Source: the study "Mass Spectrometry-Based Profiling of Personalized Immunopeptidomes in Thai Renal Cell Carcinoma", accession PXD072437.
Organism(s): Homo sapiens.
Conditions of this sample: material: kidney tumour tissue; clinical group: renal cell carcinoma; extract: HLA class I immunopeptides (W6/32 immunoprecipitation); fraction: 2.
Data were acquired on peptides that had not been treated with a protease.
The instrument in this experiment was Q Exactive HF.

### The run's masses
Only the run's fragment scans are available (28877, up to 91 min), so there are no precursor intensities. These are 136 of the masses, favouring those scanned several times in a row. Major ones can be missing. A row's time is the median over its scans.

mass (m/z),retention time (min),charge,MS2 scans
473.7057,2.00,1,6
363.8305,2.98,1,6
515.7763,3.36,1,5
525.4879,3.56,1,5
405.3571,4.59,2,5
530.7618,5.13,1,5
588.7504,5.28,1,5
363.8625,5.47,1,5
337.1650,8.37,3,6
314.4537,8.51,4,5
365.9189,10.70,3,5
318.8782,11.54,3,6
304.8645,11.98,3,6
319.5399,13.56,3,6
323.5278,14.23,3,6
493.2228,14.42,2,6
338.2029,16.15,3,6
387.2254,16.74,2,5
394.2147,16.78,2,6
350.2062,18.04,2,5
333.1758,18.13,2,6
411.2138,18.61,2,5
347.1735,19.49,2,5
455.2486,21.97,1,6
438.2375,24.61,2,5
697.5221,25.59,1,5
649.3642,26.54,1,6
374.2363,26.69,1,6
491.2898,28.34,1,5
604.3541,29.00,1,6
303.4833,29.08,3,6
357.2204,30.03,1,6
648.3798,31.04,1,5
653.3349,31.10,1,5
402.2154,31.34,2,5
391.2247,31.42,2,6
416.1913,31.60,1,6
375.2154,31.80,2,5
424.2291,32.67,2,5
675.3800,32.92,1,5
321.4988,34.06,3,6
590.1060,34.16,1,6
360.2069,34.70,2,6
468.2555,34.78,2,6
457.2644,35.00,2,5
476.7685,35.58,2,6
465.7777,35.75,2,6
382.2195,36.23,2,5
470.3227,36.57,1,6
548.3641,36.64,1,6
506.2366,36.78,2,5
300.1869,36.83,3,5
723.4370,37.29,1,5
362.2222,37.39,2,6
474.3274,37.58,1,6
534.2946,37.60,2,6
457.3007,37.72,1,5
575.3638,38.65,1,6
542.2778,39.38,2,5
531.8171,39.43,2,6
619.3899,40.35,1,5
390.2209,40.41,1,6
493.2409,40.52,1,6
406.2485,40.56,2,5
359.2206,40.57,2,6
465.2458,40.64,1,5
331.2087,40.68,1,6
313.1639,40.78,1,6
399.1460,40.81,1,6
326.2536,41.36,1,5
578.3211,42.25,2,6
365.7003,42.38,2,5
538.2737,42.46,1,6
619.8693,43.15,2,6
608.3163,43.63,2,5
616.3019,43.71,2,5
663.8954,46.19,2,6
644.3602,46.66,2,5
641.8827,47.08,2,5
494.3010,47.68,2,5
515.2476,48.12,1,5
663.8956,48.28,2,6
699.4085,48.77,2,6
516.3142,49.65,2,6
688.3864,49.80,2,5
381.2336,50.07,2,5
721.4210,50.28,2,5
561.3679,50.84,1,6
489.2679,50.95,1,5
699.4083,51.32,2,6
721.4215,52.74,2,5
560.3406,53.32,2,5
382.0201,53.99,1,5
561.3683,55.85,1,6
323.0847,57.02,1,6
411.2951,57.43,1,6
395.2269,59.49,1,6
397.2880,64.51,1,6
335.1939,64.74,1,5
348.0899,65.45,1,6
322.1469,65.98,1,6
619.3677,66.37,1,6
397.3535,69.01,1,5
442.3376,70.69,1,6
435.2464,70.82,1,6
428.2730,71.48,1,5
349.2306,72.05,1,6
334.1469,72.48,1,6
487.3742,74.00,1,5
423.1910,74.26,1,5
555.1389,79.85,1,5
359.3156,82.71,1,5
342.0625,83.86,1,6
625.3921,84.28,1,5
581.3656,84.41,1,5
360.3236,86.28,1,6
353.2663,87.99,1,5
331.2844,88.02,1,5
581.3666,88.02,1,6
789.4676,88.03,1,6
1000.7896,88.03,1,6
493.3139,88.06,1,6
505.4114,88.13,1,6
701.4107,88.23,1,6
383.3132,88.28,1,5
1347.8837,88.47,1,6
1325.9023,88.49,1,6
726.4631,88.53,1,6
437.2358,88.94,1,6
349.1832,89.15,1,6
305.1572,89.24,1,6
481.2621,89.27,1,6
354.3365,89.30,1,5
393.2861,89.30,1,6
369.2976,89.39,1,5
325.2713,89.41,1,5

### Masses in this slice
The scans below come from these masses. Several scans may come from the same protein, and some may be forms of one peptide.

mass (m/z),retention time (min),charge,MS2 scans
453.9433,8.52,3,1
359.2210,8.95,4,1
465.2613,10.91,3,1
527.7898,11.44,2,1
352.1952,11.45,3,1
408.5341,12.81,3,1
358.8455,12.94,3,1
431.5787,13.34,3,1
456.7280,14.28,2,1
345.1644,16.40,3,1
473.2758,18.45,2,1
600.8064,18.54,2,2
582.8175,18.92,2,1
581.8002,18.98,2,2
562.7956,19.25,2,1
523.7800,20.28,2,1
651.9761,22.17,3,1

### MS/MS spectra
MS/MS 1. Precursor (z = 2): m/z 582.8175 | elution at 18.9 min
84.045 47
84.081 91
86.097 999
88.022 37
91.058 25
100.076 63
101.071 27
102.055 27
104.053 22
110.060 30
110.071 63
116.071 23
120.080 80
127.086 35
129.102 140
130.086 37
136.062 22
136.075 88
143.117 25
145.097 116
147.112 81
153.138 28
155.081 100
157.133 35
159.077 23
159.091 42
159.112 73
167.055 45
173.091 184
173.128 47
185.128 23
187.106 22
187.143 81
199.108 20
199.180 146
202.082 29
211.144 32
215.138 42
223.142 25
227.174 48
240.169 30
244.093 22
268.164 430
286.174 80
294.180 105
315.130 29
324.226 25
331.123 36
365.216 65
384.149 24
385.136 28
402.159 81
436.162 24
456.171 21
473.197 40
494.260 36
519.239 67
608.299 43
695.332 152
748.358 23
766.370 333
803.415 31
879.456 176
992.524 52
Candidate sequences:
- ATLLASNEAFK [almost certain, 99%]
Source protein: B-cell receptor-associated protein 31 (BCAP31, P51572)
Assignments: {"y1": 147.112, "y2": 294.180, "y3": 365.216, "y4": 494.260, "y5": 608.299, "y6": 695.332, "y7": 766.370, "y8": 879.456, "b2": 173.091, "b3": 286.174, "y1-H2O": 129.102, "y1-NH3": 130.086, "y7-H2O": 748.358, "b2-H2O": 155.081, "b3-H2O": 268.164, "a2": 145.097, "int LA-CO": 157.133, "int AS": 159.077, "int LA": 185.128, "int TL-CO": 187.143, "int LL-CO": 199.180, "int SN": 202.082, "int TL": 215.138, "int LL": 227.174, "int NE": 244.093, "int NEA": 315.130, "int SNE": 331.123, "int ASNE": 402.159, "imm. E-H2O": 84.045, "imm. K-NH3": 84.081, "imm. L/I": 86.097, "imm. E": 102.055, "imm. F": 120.080}

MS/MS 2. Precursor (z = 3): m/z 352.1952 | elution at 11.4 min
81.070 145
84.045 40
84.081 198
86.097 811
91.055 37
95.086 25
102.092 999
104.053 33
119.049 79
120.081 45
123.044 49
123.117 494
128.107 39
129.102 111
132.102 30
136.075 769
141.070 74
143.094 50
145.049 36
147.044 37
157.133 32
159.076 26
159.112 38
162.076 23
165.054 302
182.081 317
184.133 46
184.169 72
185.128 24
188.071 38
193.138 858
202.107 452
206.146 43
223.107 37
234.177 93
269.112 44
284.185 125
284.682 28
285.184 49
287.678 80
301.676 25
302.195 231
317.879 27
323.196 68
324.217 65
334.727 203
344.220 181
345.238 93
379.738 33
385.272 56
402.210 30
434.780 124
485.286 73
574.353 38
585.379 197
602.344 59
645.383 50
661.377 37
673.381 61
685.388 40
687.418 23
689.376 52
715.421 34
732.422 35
Candidate sequences:
- KRMSVLASY [highly likely, 95%]
Source protein: Endoplasmic reticulum transmembrane helix translocase (ATP13A1, Q9HD20)
Assignments: {"y1": 182.081, "y2": 269.112, "b5": 602.344, "b5^2+": 301.676, "b6": 715.421, "imm. K-NH3": 84.081, "imm. L/I": 86.097, "imm. M": 104.053, "imm. Y": 136.075}

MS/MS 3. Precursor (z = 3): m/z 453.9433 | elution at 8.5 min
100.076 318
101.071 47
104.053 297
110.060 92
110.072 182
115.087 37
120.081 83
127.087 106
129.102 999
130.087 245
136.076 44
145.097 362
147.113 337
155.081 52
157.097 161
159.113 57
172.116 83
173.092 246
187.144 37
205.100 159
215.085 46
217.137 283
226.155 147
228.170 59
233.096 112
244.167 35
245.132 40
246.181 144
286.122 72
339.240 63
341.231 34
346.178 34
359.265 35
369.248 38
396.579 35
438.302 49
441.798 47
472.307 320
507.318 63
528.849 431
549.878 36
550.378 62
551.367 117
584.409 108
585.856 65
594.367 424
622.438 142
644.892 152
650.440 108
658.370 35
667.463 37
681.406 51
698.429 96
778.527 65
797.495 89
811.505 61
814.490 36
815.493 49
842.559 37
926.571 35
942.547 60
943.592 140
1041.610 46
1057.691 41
Candidate sequences:
- ATMITKRLAQVK [almost certain, 99%]
Source protein: ER membrane protein complex subunit 1 (EMC1, Q8N766)
Assignments: {"y1": 147.113, "y2": 246.181, "y7": 842.559, "y8^2+": 472.307, "y9^2+": 528.849, "y10^2+": 594.367, "y10^3+": 396.579, "y11^2+": 644.892, "b2": 173.092, "y1-H2O": 129.102, "y1-NH3": 130.087, "y2-H2O": 228.170, "y8-NH3": 926.571, "y10-NH3^2+": 585.856, "b2-H2O": 155.081, "b3-H2O": 286.122, "a2": 145.097, "int TM-CO": 205.100, "int TM-H2O": 215.085, "int MI-CO": 217.137, "int TM": 233.096, "int MI": 245.132, "int RLA": 341.231, "int TMI": 346.178, "imm. Q": 101.071, "imm. M": 104.053}

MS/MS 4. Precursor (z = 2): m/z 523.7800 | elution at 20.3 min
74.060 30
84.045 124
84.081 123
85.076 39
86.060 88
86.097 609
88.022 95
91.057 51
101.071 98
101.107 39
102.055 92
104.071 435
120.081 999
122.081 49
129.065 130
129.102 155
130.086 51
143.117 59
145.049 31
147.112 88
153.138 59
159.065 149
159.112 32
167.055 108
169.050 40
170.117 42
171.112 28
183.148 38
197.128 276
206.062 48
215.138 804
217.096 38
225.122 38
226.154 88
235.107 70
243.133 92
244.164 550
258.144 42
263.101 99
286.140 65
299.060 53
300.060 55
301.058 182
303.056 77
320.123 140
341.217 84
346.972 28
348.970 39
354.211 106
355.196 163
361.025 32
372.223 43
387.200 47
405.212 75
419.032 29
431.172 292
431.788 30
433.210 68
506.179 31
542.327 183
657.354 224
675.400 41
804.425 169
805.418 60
Candidate sequences:
- EIFDGIQPK [almost certain, 99%]
Source protein: Exportin-2 (CSE1L, P55060)
Assignments: {"y1": 147.112, "y2": 244.164, "y3": 372.223, "y5": 542.327, "y6": 657.354, "y7": 804.425, "b2": 243.133, "y1-H2O": 129.102, "y1-NH3": 130.086, "y2-H2O": 226.154, "y3-H2O": 354.211, "y3-NH3": 355.196, "b2-H2O": 225.122, "a1": 102.055, "a2": 215.138, "int GI-CO": 143.117, "int GI": 171.112, "int FD-CO": 235.107, "int FD": 263.101, "int DGI": 286.140, "int FDG": 320.123, "imm. E-H2O": 84.045, "imm. K-NH3": 84.081, "imm. L/I": 86.097, "imm. Q": 101.071, "imm. K": 101.107, "imm. F": 120.081}

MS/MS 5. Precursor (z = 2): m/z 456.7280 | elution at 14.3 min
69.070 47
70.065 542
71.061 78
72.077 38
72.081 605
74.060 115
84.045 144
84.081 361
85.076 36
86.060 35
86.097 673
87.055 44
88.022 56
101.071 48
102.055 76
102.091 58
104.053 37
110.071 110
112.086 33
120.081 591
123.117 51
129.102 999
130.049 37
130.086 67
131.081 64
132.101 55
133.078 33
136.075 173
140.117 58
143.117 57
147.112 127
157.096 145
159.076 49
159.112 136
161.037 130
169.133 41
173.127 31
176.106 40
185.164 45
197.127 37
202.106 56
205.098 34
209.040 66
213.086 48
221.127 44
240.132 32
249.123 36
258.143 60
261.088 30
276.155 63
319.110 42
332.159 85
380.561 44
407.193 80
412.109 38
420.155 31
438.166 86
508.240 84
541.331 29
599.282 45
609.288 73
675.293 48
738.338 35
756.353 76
Candidate sequences:
- GVFTTMEK [highly likely, 95%]
Source protein: Glyceraldehyde-3-phosphate dehydrogenase (GAPDH, P04406)
Assignments: {"y1": 147.112, "y2": 276.155, "y3": 407.193, "y4": 508.240, "y5": 609.288, "y6": 756.353, "b2": 157.096, "y1-NH3": 130.086, "y2-H2O": 258.143, "y6-H2O": 738.338, "a2": 129.102, "int FT-CO": 221.127, "int FT": 249.123, "int ME": 261.088, "imm. V": 72.081, "imm. T": 74.060, "imm. E-H2O": 84.045, "imm. K-NH3": 84.081, "imm. E": 102.055, "imm. M": 104.053, "imm. F": 120.081}

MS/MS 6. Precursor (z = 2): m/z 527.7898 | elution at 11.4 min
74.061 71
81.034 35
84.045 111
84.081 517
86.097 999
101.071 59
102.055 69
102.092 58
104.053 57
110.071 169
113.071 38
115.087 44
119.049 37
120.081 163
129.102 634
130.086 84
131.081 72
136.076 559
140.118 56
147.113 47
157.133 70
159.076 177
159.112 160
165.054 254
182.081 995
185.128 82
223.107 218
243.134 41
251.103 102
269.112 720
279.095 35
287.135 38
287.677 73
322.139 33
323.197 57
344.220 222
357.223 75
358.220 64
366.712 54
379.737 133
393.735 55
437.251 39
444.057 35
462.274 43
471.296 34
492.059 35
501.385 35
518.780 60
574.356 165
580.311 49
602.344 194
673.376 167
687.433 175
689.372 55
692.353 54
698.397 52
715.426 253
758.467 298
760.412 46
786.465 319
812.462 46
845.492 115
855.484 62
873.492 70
Same neutral mass as scan 2, in a different charge state and at about the same time. The peaks in common include scan 2's b5, b6, y1 and y2.
Candidate sequences:
- KRMSVLASY [highly likely, 90%]
Source protein: Endoplasmic reticulum transmembrane helix translocase (ATP13A1, Q9HD20)
Assignments: {"y1": 182.081, "y2": 269.112, "b5": 602.344, "b6": 715.426, "b6^2+": 358.220, "b7": 786.465, "b7^2+": 393.735, "b8": 873.492, "b8^2+": 437.251, "y2-H2O": 251.103, "y3-H2O": 322.139, "b4-H2O^2+": 243.134, "b6-NH3": 698.397, "b8-H2O": 855.484, "a6": 687.433, "a7": 758.467, "p-H2O^2+": 518.780, "int AS-CO": 131.081, "int LA-CO": 157.133, "int AS": 159.076, "int LA": 185.128, "imm. K-NH3": 84.081, "imm. L/I": 86.097, "imm. M": 104.053, "imm. Y": 136.076}

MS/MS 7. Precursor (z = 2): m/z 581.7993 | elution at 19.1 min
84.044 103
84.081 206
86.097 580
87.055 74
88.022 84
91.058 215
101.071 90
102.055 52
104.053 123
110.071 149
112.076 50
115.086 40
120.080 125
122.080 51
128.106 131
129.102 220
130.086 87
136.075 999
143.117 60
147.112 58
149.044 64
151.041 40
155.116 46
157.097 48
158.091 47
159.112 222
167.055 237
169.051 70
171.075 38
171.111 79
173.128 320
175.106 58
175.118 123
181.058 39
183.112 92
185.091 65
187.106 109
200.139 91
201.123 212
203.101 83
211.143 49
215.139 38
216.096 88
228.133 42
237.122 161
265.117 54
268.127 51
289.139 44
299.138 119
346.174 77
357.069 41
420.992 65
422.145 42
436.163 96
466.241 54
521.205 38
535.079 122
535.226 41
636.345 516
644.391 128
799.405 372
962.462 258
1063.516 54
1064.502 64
Candidate sequences:
- VTYYGIQYR [almost certain, 99%]
Source protein: Receptor-type tyrosine-protein phosphatase F (PTPRF, P10586)
Assignments: {"y1": 175.118, "y3": 466.241, "y5": 636.345, "y6": 799.405, "y7": 962.462, "y8": 1063.516, "b2": 201.123, "y1-NH3": 158.091, "b2-H2O": 183.112, "b3-H2O": 346.174, "a2": 173.128, "int GI-CO": 143.117, "int GI": 171.111, "int TY-CO": 237.122, "int TY": 265.117, "imm. Q-NH3": 84.044, "imm. L/I": 86.097, "imm. Q": 101.071, "imm. Y": 136.075}

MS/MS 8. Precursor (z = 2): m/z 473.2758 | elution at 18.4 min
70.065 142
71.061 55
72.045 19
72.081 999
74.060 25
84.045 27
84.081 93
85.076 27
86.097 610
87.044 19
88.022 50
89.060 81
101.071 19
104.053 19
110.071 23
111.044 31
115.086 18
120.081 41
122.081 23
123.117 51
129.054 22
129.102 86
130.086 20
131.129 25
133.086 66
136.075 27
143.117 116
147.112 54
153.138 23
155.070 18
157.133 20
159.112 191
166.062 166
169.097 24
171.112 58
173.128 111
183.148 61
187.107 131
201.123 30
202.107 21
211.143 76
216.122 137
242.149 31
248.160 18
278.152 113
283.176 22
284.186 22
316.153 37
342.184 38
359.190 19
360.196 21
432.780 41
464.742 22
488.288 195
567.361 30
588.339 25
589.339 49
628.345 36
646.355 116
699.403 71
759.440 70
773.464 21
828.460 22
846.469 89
Candidate sequences:
- VSLGTPIMK [almost certain, 99%]
Source protein: Protein ECT2 (ECT2, Q9H8V3)
Assignments: {"y1": 147.112, "y2": 278.152, "y4": 488.288, "y5": 589.339, "y6": 646.355, "y7": 759.440, "y8": 846.469, "b2": 187.107, "y1-H2O": 129.102, "y1-NH3": 130.086, "y6-H2O": 628.345, "y8-H2O": 828.460, "b2-H2O": 169.097, "a2": 159.112, "int LG-CO": 143.117, "int LG": 171.112, "int SL-CO": 173.128, "int PI-CO": 183.148, "int SL": 201.123, "int PI": 211.143, "int PIM": 342.184, "int SLGT": 359.190, "imm. P": 70.065, "imm. V": 72.081, "imm. T": 74.060, "imm. K-NH3": 84.081, "imm. L/I": 86.097, "imm. M": 104.053}

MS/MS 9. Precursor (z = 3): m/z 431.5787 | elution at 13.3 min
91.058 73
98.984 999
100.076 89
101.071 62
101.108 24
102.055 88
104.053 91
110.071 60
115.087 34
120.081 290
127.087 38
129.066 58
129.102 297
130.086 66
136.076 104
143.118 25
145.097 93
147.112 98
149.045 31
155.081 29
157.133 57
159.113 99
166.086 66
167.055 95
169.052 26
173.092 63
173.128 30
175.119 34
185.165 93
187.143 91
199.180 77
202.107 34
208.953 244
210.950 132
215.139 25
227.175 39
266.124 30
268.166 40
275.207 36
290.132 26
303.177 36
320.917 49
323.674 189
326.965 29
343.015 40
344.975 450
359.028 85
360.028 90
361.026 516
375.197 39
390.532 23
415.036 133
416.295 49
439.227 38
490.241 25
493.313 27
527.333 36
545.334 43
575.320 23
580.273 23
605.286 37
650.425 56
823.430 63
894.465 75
Relative to scan 1, this peptide measures about 128.09 Da heavier. Recurring here: that scan's b2 and y1. Shifted by that mass: scan 1's y3 to 493.313 (y4 here), y6 to 823.430 (y7 here), y7 to 894.465 (y8 here).
Candidate sequences:
- ATLLASNEAFKK [highly likely, 90%]
Source protein: B-cell receptor-associated protein 31 (BCAP31, P51572)
Assignments: {"y1": 147.112, "y2": 275.207, "y4": 493.313, "y7": 823.430, "y8": 894.465, "b2": 173.092, "y1-H2O": 129.102, "y1-NH3": 130.086, "y8-NH3^2+": 439.227, "b2-H2O": 155.081, "b3-H2O": 268.166, "a2": 145.097, "imm. K": 101.108, "imm. E": 102.055, "imm. F": 120.081}

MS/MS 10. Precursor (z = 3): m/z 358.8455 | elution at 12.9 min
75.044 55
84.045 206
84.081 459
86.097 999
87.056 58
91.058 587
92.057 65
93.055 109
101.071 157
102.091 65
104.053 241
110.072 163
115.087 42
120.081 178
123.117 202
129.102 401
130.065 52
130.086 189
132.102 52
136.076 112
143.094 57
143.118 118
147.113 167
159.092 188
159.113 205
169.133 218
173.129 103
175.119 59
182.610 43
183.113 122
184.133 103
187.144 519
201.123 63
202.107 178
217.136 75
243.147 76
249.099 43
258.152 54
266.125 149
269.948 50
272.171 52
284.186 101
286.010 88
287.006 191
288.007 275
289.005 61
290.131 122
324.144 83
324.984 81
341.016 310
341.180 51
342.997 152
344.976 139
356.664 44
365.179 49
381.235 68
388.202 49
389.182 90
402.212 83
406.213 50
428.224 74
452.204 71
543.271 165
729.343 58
Candidate sequences:
- TLMGETFYI [about even, 40%]
- WHSEKMAGK picked at isotope +1 [less likely, 10%]
Source protein: Biotin--protein ligase (HLCS, P50747), if the peptide is right
Assignments for the leading candidate: {"y1": 132.102, "y4": 543.271, "y6": 729.343, "a2": 187.144, "imm. E-H2O": 84.045, "imm. L/I": 86.097, "imm. M": 104.053, "imm. F": 120.081, "imm. Y": 136.076}

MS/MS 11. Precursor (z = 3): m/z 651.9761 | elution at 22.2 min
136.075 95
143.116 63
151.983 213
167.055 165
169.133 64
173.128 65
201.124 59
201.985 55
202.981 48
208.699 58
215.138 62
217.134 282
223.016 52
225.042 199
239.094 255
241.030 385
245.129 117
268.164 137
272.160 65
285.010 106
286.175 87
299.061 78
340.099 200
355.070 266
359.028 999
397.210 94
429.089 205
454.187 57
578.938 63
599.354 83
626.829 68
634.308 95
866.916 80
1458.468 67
Candidate sequences: unknown

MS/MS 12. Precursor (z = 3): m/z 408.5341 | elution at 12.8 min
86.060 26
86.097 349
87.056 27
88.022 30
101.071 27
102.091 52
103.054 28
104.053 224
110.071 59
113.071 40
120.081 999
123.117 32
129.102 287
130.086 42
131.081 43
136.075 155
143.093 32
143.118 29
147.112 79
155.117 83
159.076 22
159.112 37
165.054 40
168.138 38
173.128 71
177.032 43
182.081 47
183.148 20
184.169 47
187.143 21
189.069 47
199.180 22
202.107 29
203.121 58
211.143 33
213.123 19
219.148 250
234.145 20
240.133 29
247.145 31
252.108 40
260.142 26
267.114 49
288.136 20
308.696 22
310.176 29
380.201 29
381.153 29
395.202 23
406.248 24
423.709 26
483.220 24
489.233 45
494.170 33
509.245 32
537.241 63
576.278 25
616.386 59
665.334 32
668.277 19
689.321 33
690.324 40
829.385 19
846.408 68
Candidate sequences:
- FVMGVNHEKY [almost certain, 99%]
Source protein: Glyceraldehyde-3-phosphate dehydrogenase (GAPDH, P04406)
Assignments: {"y1": 182.081, "y2": 310.176, "y4": 576.278, "y5": 690.324, "y6^2+": 395.202, "y7": 846.408, "y7^2+": 423.709, "y8^2+": 489.233, "b2": 247.145, "y7-NH3": 829.385, "a2": 219.148, "int MG": 189.069, "int NH": 252.108, "int VMG": 288.136, "int NHE": 381.153, "int NHEK": 509.245, "imm. N": 87.056, "imm. M": 104.053, "imm. H": 110.071, "imm. F": 120.081, "imm. Y": 136.075}

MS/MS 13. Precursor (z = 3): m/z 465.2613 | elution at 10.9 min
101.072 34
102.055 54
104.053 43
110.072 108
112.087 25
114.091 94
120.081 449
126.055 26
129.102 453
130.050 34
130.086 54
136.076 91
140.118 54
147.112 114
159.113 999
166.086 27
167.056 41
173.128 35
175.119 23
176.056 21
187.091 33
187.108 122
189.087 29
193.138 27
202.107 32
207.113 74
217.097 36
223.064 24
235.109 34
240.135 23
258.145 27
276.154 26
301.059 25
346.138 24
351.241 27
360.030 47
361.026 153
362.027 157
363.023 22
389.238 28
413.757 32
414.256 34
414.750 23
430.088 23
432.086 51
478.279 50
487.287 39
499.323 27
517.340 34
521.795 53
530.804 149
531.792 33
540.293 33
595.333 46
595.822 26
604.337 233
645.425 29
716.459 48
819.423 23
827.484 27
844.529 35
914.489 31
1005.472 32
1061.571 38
Candidate sequences:
- SVFSEQAKKLEK [almost certain, 99%]
Source protein: Zinc finger protein 318 (ZNF318, Q5VUA4)
Assignments: {"y1": 147.112, "y2": 276.154, "y3": 389.238, "y4": 517.340, "y5": 645.425, "y6": 716.459, "y7": 844.529, "y8^2+": 487.287, "y9^2+": 530.804, "y10^2+": 604.337, "b2": 187.108, "y1-H2O": 129.102, "y1-NH3": 130.086, "y2-H2O": 258.145, "y4-H2O": 499.323, "y7-H2O^2+": 413.757, "y7-NH3^2+": 414.256, "y8-H2O^2+": 478.279, "y9-H2O^2+": 521.795, "y10-H2O^2+": 595.333, "y10-NH3^2+": 595.822, "a2": 159.113, "int FS-CO": 207.113, "int FS-H2O": 217.097, "int FS": 235.109, "imm. Q": 101.072, "imm. E": 102.055, "imm. F": 120.081}

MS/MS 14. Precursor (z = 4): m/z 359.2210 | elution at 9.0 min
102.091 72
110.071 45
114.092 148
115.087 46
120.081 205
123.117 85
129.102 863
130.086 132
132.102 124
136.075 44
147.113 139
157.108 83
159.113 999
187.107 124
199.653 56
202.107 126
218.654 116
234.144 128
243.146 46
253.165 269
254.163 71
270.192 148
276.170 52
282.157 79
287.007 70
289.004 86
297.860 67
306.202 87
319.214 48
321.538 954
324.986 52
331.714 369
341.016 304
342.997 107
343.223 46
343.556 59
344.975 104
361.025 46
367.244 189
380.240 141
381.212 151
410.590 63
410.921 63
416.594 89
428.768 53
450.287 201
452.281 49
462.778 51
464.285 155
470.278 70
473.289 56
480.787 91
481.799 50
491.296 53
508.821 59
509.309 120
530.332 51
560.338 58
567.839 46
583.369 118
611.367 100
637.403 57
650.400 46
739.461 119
Candidate sequences:
- SVIRPPFKKFSK [almost certain, 99%]
Source protein: Dynactin subunit 5 (DCTN5, Q9BTE1)
Assignments: {"y1": 147.113, "y2": 234.144, "y3": 381.212, "y4": 509.309, "y5": 637.403, "y9^2+": 567.839, "y10^3+": 416.594, "b2": 187.107, "b6": 650.400, "y1-H2O": 129.102, "y1-NH3": 130.086, "y4-H2O": 491.296, "y8-H2O^2+": 480.787, "a2": 159.113, "int IRP": 367.244, "int PPFK": 470.278, "imm. F": 120.081}

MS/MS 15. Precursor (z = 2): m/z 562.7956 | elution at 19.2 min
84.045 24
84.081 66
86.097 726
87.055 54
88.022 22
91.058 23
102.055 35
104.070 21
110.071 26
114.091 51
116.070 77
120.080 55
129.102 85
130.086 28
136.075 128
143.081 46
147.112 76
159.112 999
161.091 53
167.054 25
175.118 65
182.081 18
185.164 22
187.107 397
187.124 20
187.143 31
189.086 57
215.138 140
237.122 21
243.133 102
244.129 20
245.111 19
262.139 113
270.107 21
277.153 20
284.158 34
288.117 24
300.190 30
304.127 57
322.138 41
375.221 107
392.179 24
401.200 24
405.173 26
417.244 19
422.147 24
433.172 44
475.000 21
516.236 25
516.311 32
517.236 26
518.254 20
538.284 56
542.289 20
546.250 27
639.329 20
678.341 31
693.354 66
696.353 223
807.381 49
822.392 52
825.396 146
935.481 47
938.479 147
Candidate sequences:
- SVLEGTYLDK [almost certain, 99%]
Source protein: Solute carrier family 12 member 7 (SLC12A7, Q9Y666)
Assignments: {"y1": 147.112, "y2": 262.139, "y3": 375.221, "y4": 538.284, "y5": 639.329, "y6": 696.353, "y7": 825.396, "y8": 938.479, "b2": 187.107, "b3": 300.190, "y1-H2O": 129.102, "y1-NH3": 130.086, "y2-H2O": 244.129, "y2-NH3": 245.111, "y6-H2O": 678.341, "y7-H2O": 807.381, "a2": 159.112, "int LE-CO": 215.138, "int LE": 243.133, "int EGT-H2O": 270.107, "int YL": 277.153, "int EGT": 288.117, "int GTY-H2O": 304.127, "int GTY": 322.138, "int YLD": 392.179, "int LEGT": 401.200, "imm. E-H2O": 84.045, "imm. K-NH3": 84.081, "imm. L/I": 86.097, "imm. E": 102.055, "imm. Y": 136.075}

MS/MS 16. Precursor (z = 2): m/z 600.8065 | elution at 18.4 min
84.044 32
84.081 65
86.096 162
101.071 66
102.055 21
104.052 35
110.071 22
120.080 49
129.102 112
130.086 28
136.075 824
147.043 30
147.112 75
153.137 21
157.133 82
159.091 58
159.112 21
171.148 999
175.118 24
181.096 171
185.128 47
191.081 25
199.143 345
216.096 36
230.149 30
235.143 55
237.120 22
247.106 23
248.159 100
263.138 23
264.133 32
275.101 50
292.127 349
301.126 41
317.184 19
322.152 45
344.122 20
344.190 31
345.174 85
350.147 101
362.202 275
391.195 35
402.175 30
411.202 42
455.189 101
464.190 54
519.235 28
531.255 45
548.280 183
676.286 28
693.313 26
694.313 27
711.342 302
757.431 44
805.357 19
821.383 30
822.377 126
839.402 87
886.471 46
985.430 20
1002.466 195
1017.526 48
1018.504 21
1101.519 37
Candidate sequences:
- VVYQYWNTK [almost certain, 99%]
Source protein: ER membrane protein complex subunit 1 (EMC1, Q8N766)
Assignments: {"y1": 147.112, "y2": 248.159, "y4": 548.280, "y5": 711.342, "y7": 1002.466, "y8": 1101.519, "b2": 199.143, "b3": 362.202, "b6": 839.402, "y1-H2O": 129.102, "y1-NH3": 130.086, "y2-H2O": 230.149, "y3-NH3": 345.174, "y4-NH3": 531.255, "y5-NH3": 694.313, "y6-H2O^2+": 411.202, "y7-NH3": 985.430, "b3-H2O": 344.190, "b6-H2O": 821.383, "b6-NH3": 822.377, "a2": 171.148, "int NT": 216.096, "int VY-CO": 235.143, "int VY": 263.138, "int YQ-CO": 264.133, "int YQ": 292.127, "int WN": 301.126, "int YW-CO": 322.152, "int YW": 350.147, "int VYQ": 391.195, "int WNT": 402.175, "int YQY": 455.189, "int YWN": 464.190, "imm. Q-NH3": 84.044, "imm. K-NH3": 84.081, "imm. Q": 101.071, "imm. Y": 136.075, "imm. W": 159.091}

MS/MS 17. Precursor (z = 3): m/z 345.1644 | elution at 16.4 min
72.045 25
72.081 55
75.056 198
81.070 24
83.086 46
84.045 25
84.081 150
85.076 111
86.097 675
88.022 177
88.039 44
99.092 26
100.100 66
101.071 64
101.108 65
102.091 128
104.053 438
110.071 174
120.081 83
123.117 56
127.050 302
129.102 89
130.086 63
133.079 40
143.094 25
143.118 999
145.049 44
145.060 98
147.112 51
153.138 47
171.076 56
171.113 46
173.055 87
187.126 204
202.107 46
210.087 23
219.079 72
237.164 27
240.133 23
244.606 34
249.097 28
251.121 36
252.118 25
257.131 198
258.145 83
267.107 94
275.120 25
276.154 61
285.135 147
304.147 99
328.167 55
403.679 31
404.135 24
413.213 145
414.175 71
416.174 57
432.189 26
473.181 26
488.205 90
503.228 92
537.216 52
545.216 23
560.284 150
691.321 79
Candidate sequences:
- GIGDMFHEK [almost certain, 99%]
Source protein: Collagen alpha-2(VI) chain (COL6A2, P12110)
Assignments: {"y1": 147.112, "y2": 276.154, "y3": 413.213, "y4": 560.284, "y5": 691.321, "y6^2+": 403.679, "y7^2+": 432.189, "b2": 171.113, "y1-H2O": 129.102, "y1-NH3": 130.086, "y2-H2O": 258.145, "a2": 143.118, "int GD-CO": 145.060, "int GD": 173.055, "int HE-H2O": 249.097, "int HE": 267.107, "int FH": 285.135, "int FHE": 414.175, "int MFH": 416.174, "int MFHE": 545.216, "imm. E-H2O": 84.045, "imm. K-NH3": 84.081, "imm. L/I": 86.097, "imm. D": 88.039, "imm. K": 101.108, "imm. M": 104.053, "imm. H": 110.071, "imm. F": 120.081}

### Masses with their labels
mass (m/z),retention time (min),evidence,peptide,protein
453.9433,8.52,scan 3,ATMITKRLAQVK,EMC1
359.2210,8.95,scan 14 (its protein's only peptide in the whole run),SVIRPPFKKFSK,DCTN5 (rests on one peptide)
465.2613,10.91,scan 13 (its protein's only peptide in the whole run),SVFSEQAKKLEK,ZNF318 (rests on one peptide)
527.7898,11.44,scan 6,KRMSVLASY,ATP13A1
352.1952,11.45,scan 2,KRMSVLASY,ATP13A1
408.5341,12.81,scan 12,FVMGVNHEKY,GAPDH
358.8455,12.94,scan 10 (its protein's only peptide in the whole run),TLMGETFYI (only a guess),"HLCS, if the peptide is right (rests on one peptide)"
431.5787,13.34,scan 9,ATLLASNEAFKK,BCAP31
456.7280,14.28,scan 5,GVFTTMEK,GAPDH
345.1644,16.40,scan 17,GIGDMFHEK,COL6A2
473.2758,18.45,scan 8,VSLGTPIMK,ECT2
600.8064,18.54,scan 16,VVYQYWNTK,EMC1
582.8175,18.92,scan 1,ATLLASNEAFK,BCAP31
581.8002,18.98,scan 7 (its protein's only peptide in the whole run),VTYYGIQYR,PTPRF (rests on one peptide)
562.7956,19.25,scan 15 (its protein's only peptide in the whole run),SVLEGTYLDK,SLC12A7 (rests on one peptide)
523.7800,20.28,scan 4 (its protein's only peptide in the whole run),EIFDGIQPK,CSE1L (rests on one peptide)
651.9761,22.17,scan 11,unknown,-

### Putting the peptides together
- Scans 1 and 9: 2 peptides of B-cell receptor-associated protein 31 (BCAP31, P51572). These scans cover residues 127-138 of its 246 residues.
- Scans 3 and 16: 2 peptides of ER membrane protein complex subunit 1 (EMC1, Q8N766). These scans cover residues 791-799 and 975-986 of its 993 residues.
- Scans 5 and 12: 2 peptides of Glyceraldehyde-3-phosphate dehydrogenase (GAPDH, P04406). These scans cover residues 100-107 and 131-140 of its 335 residues.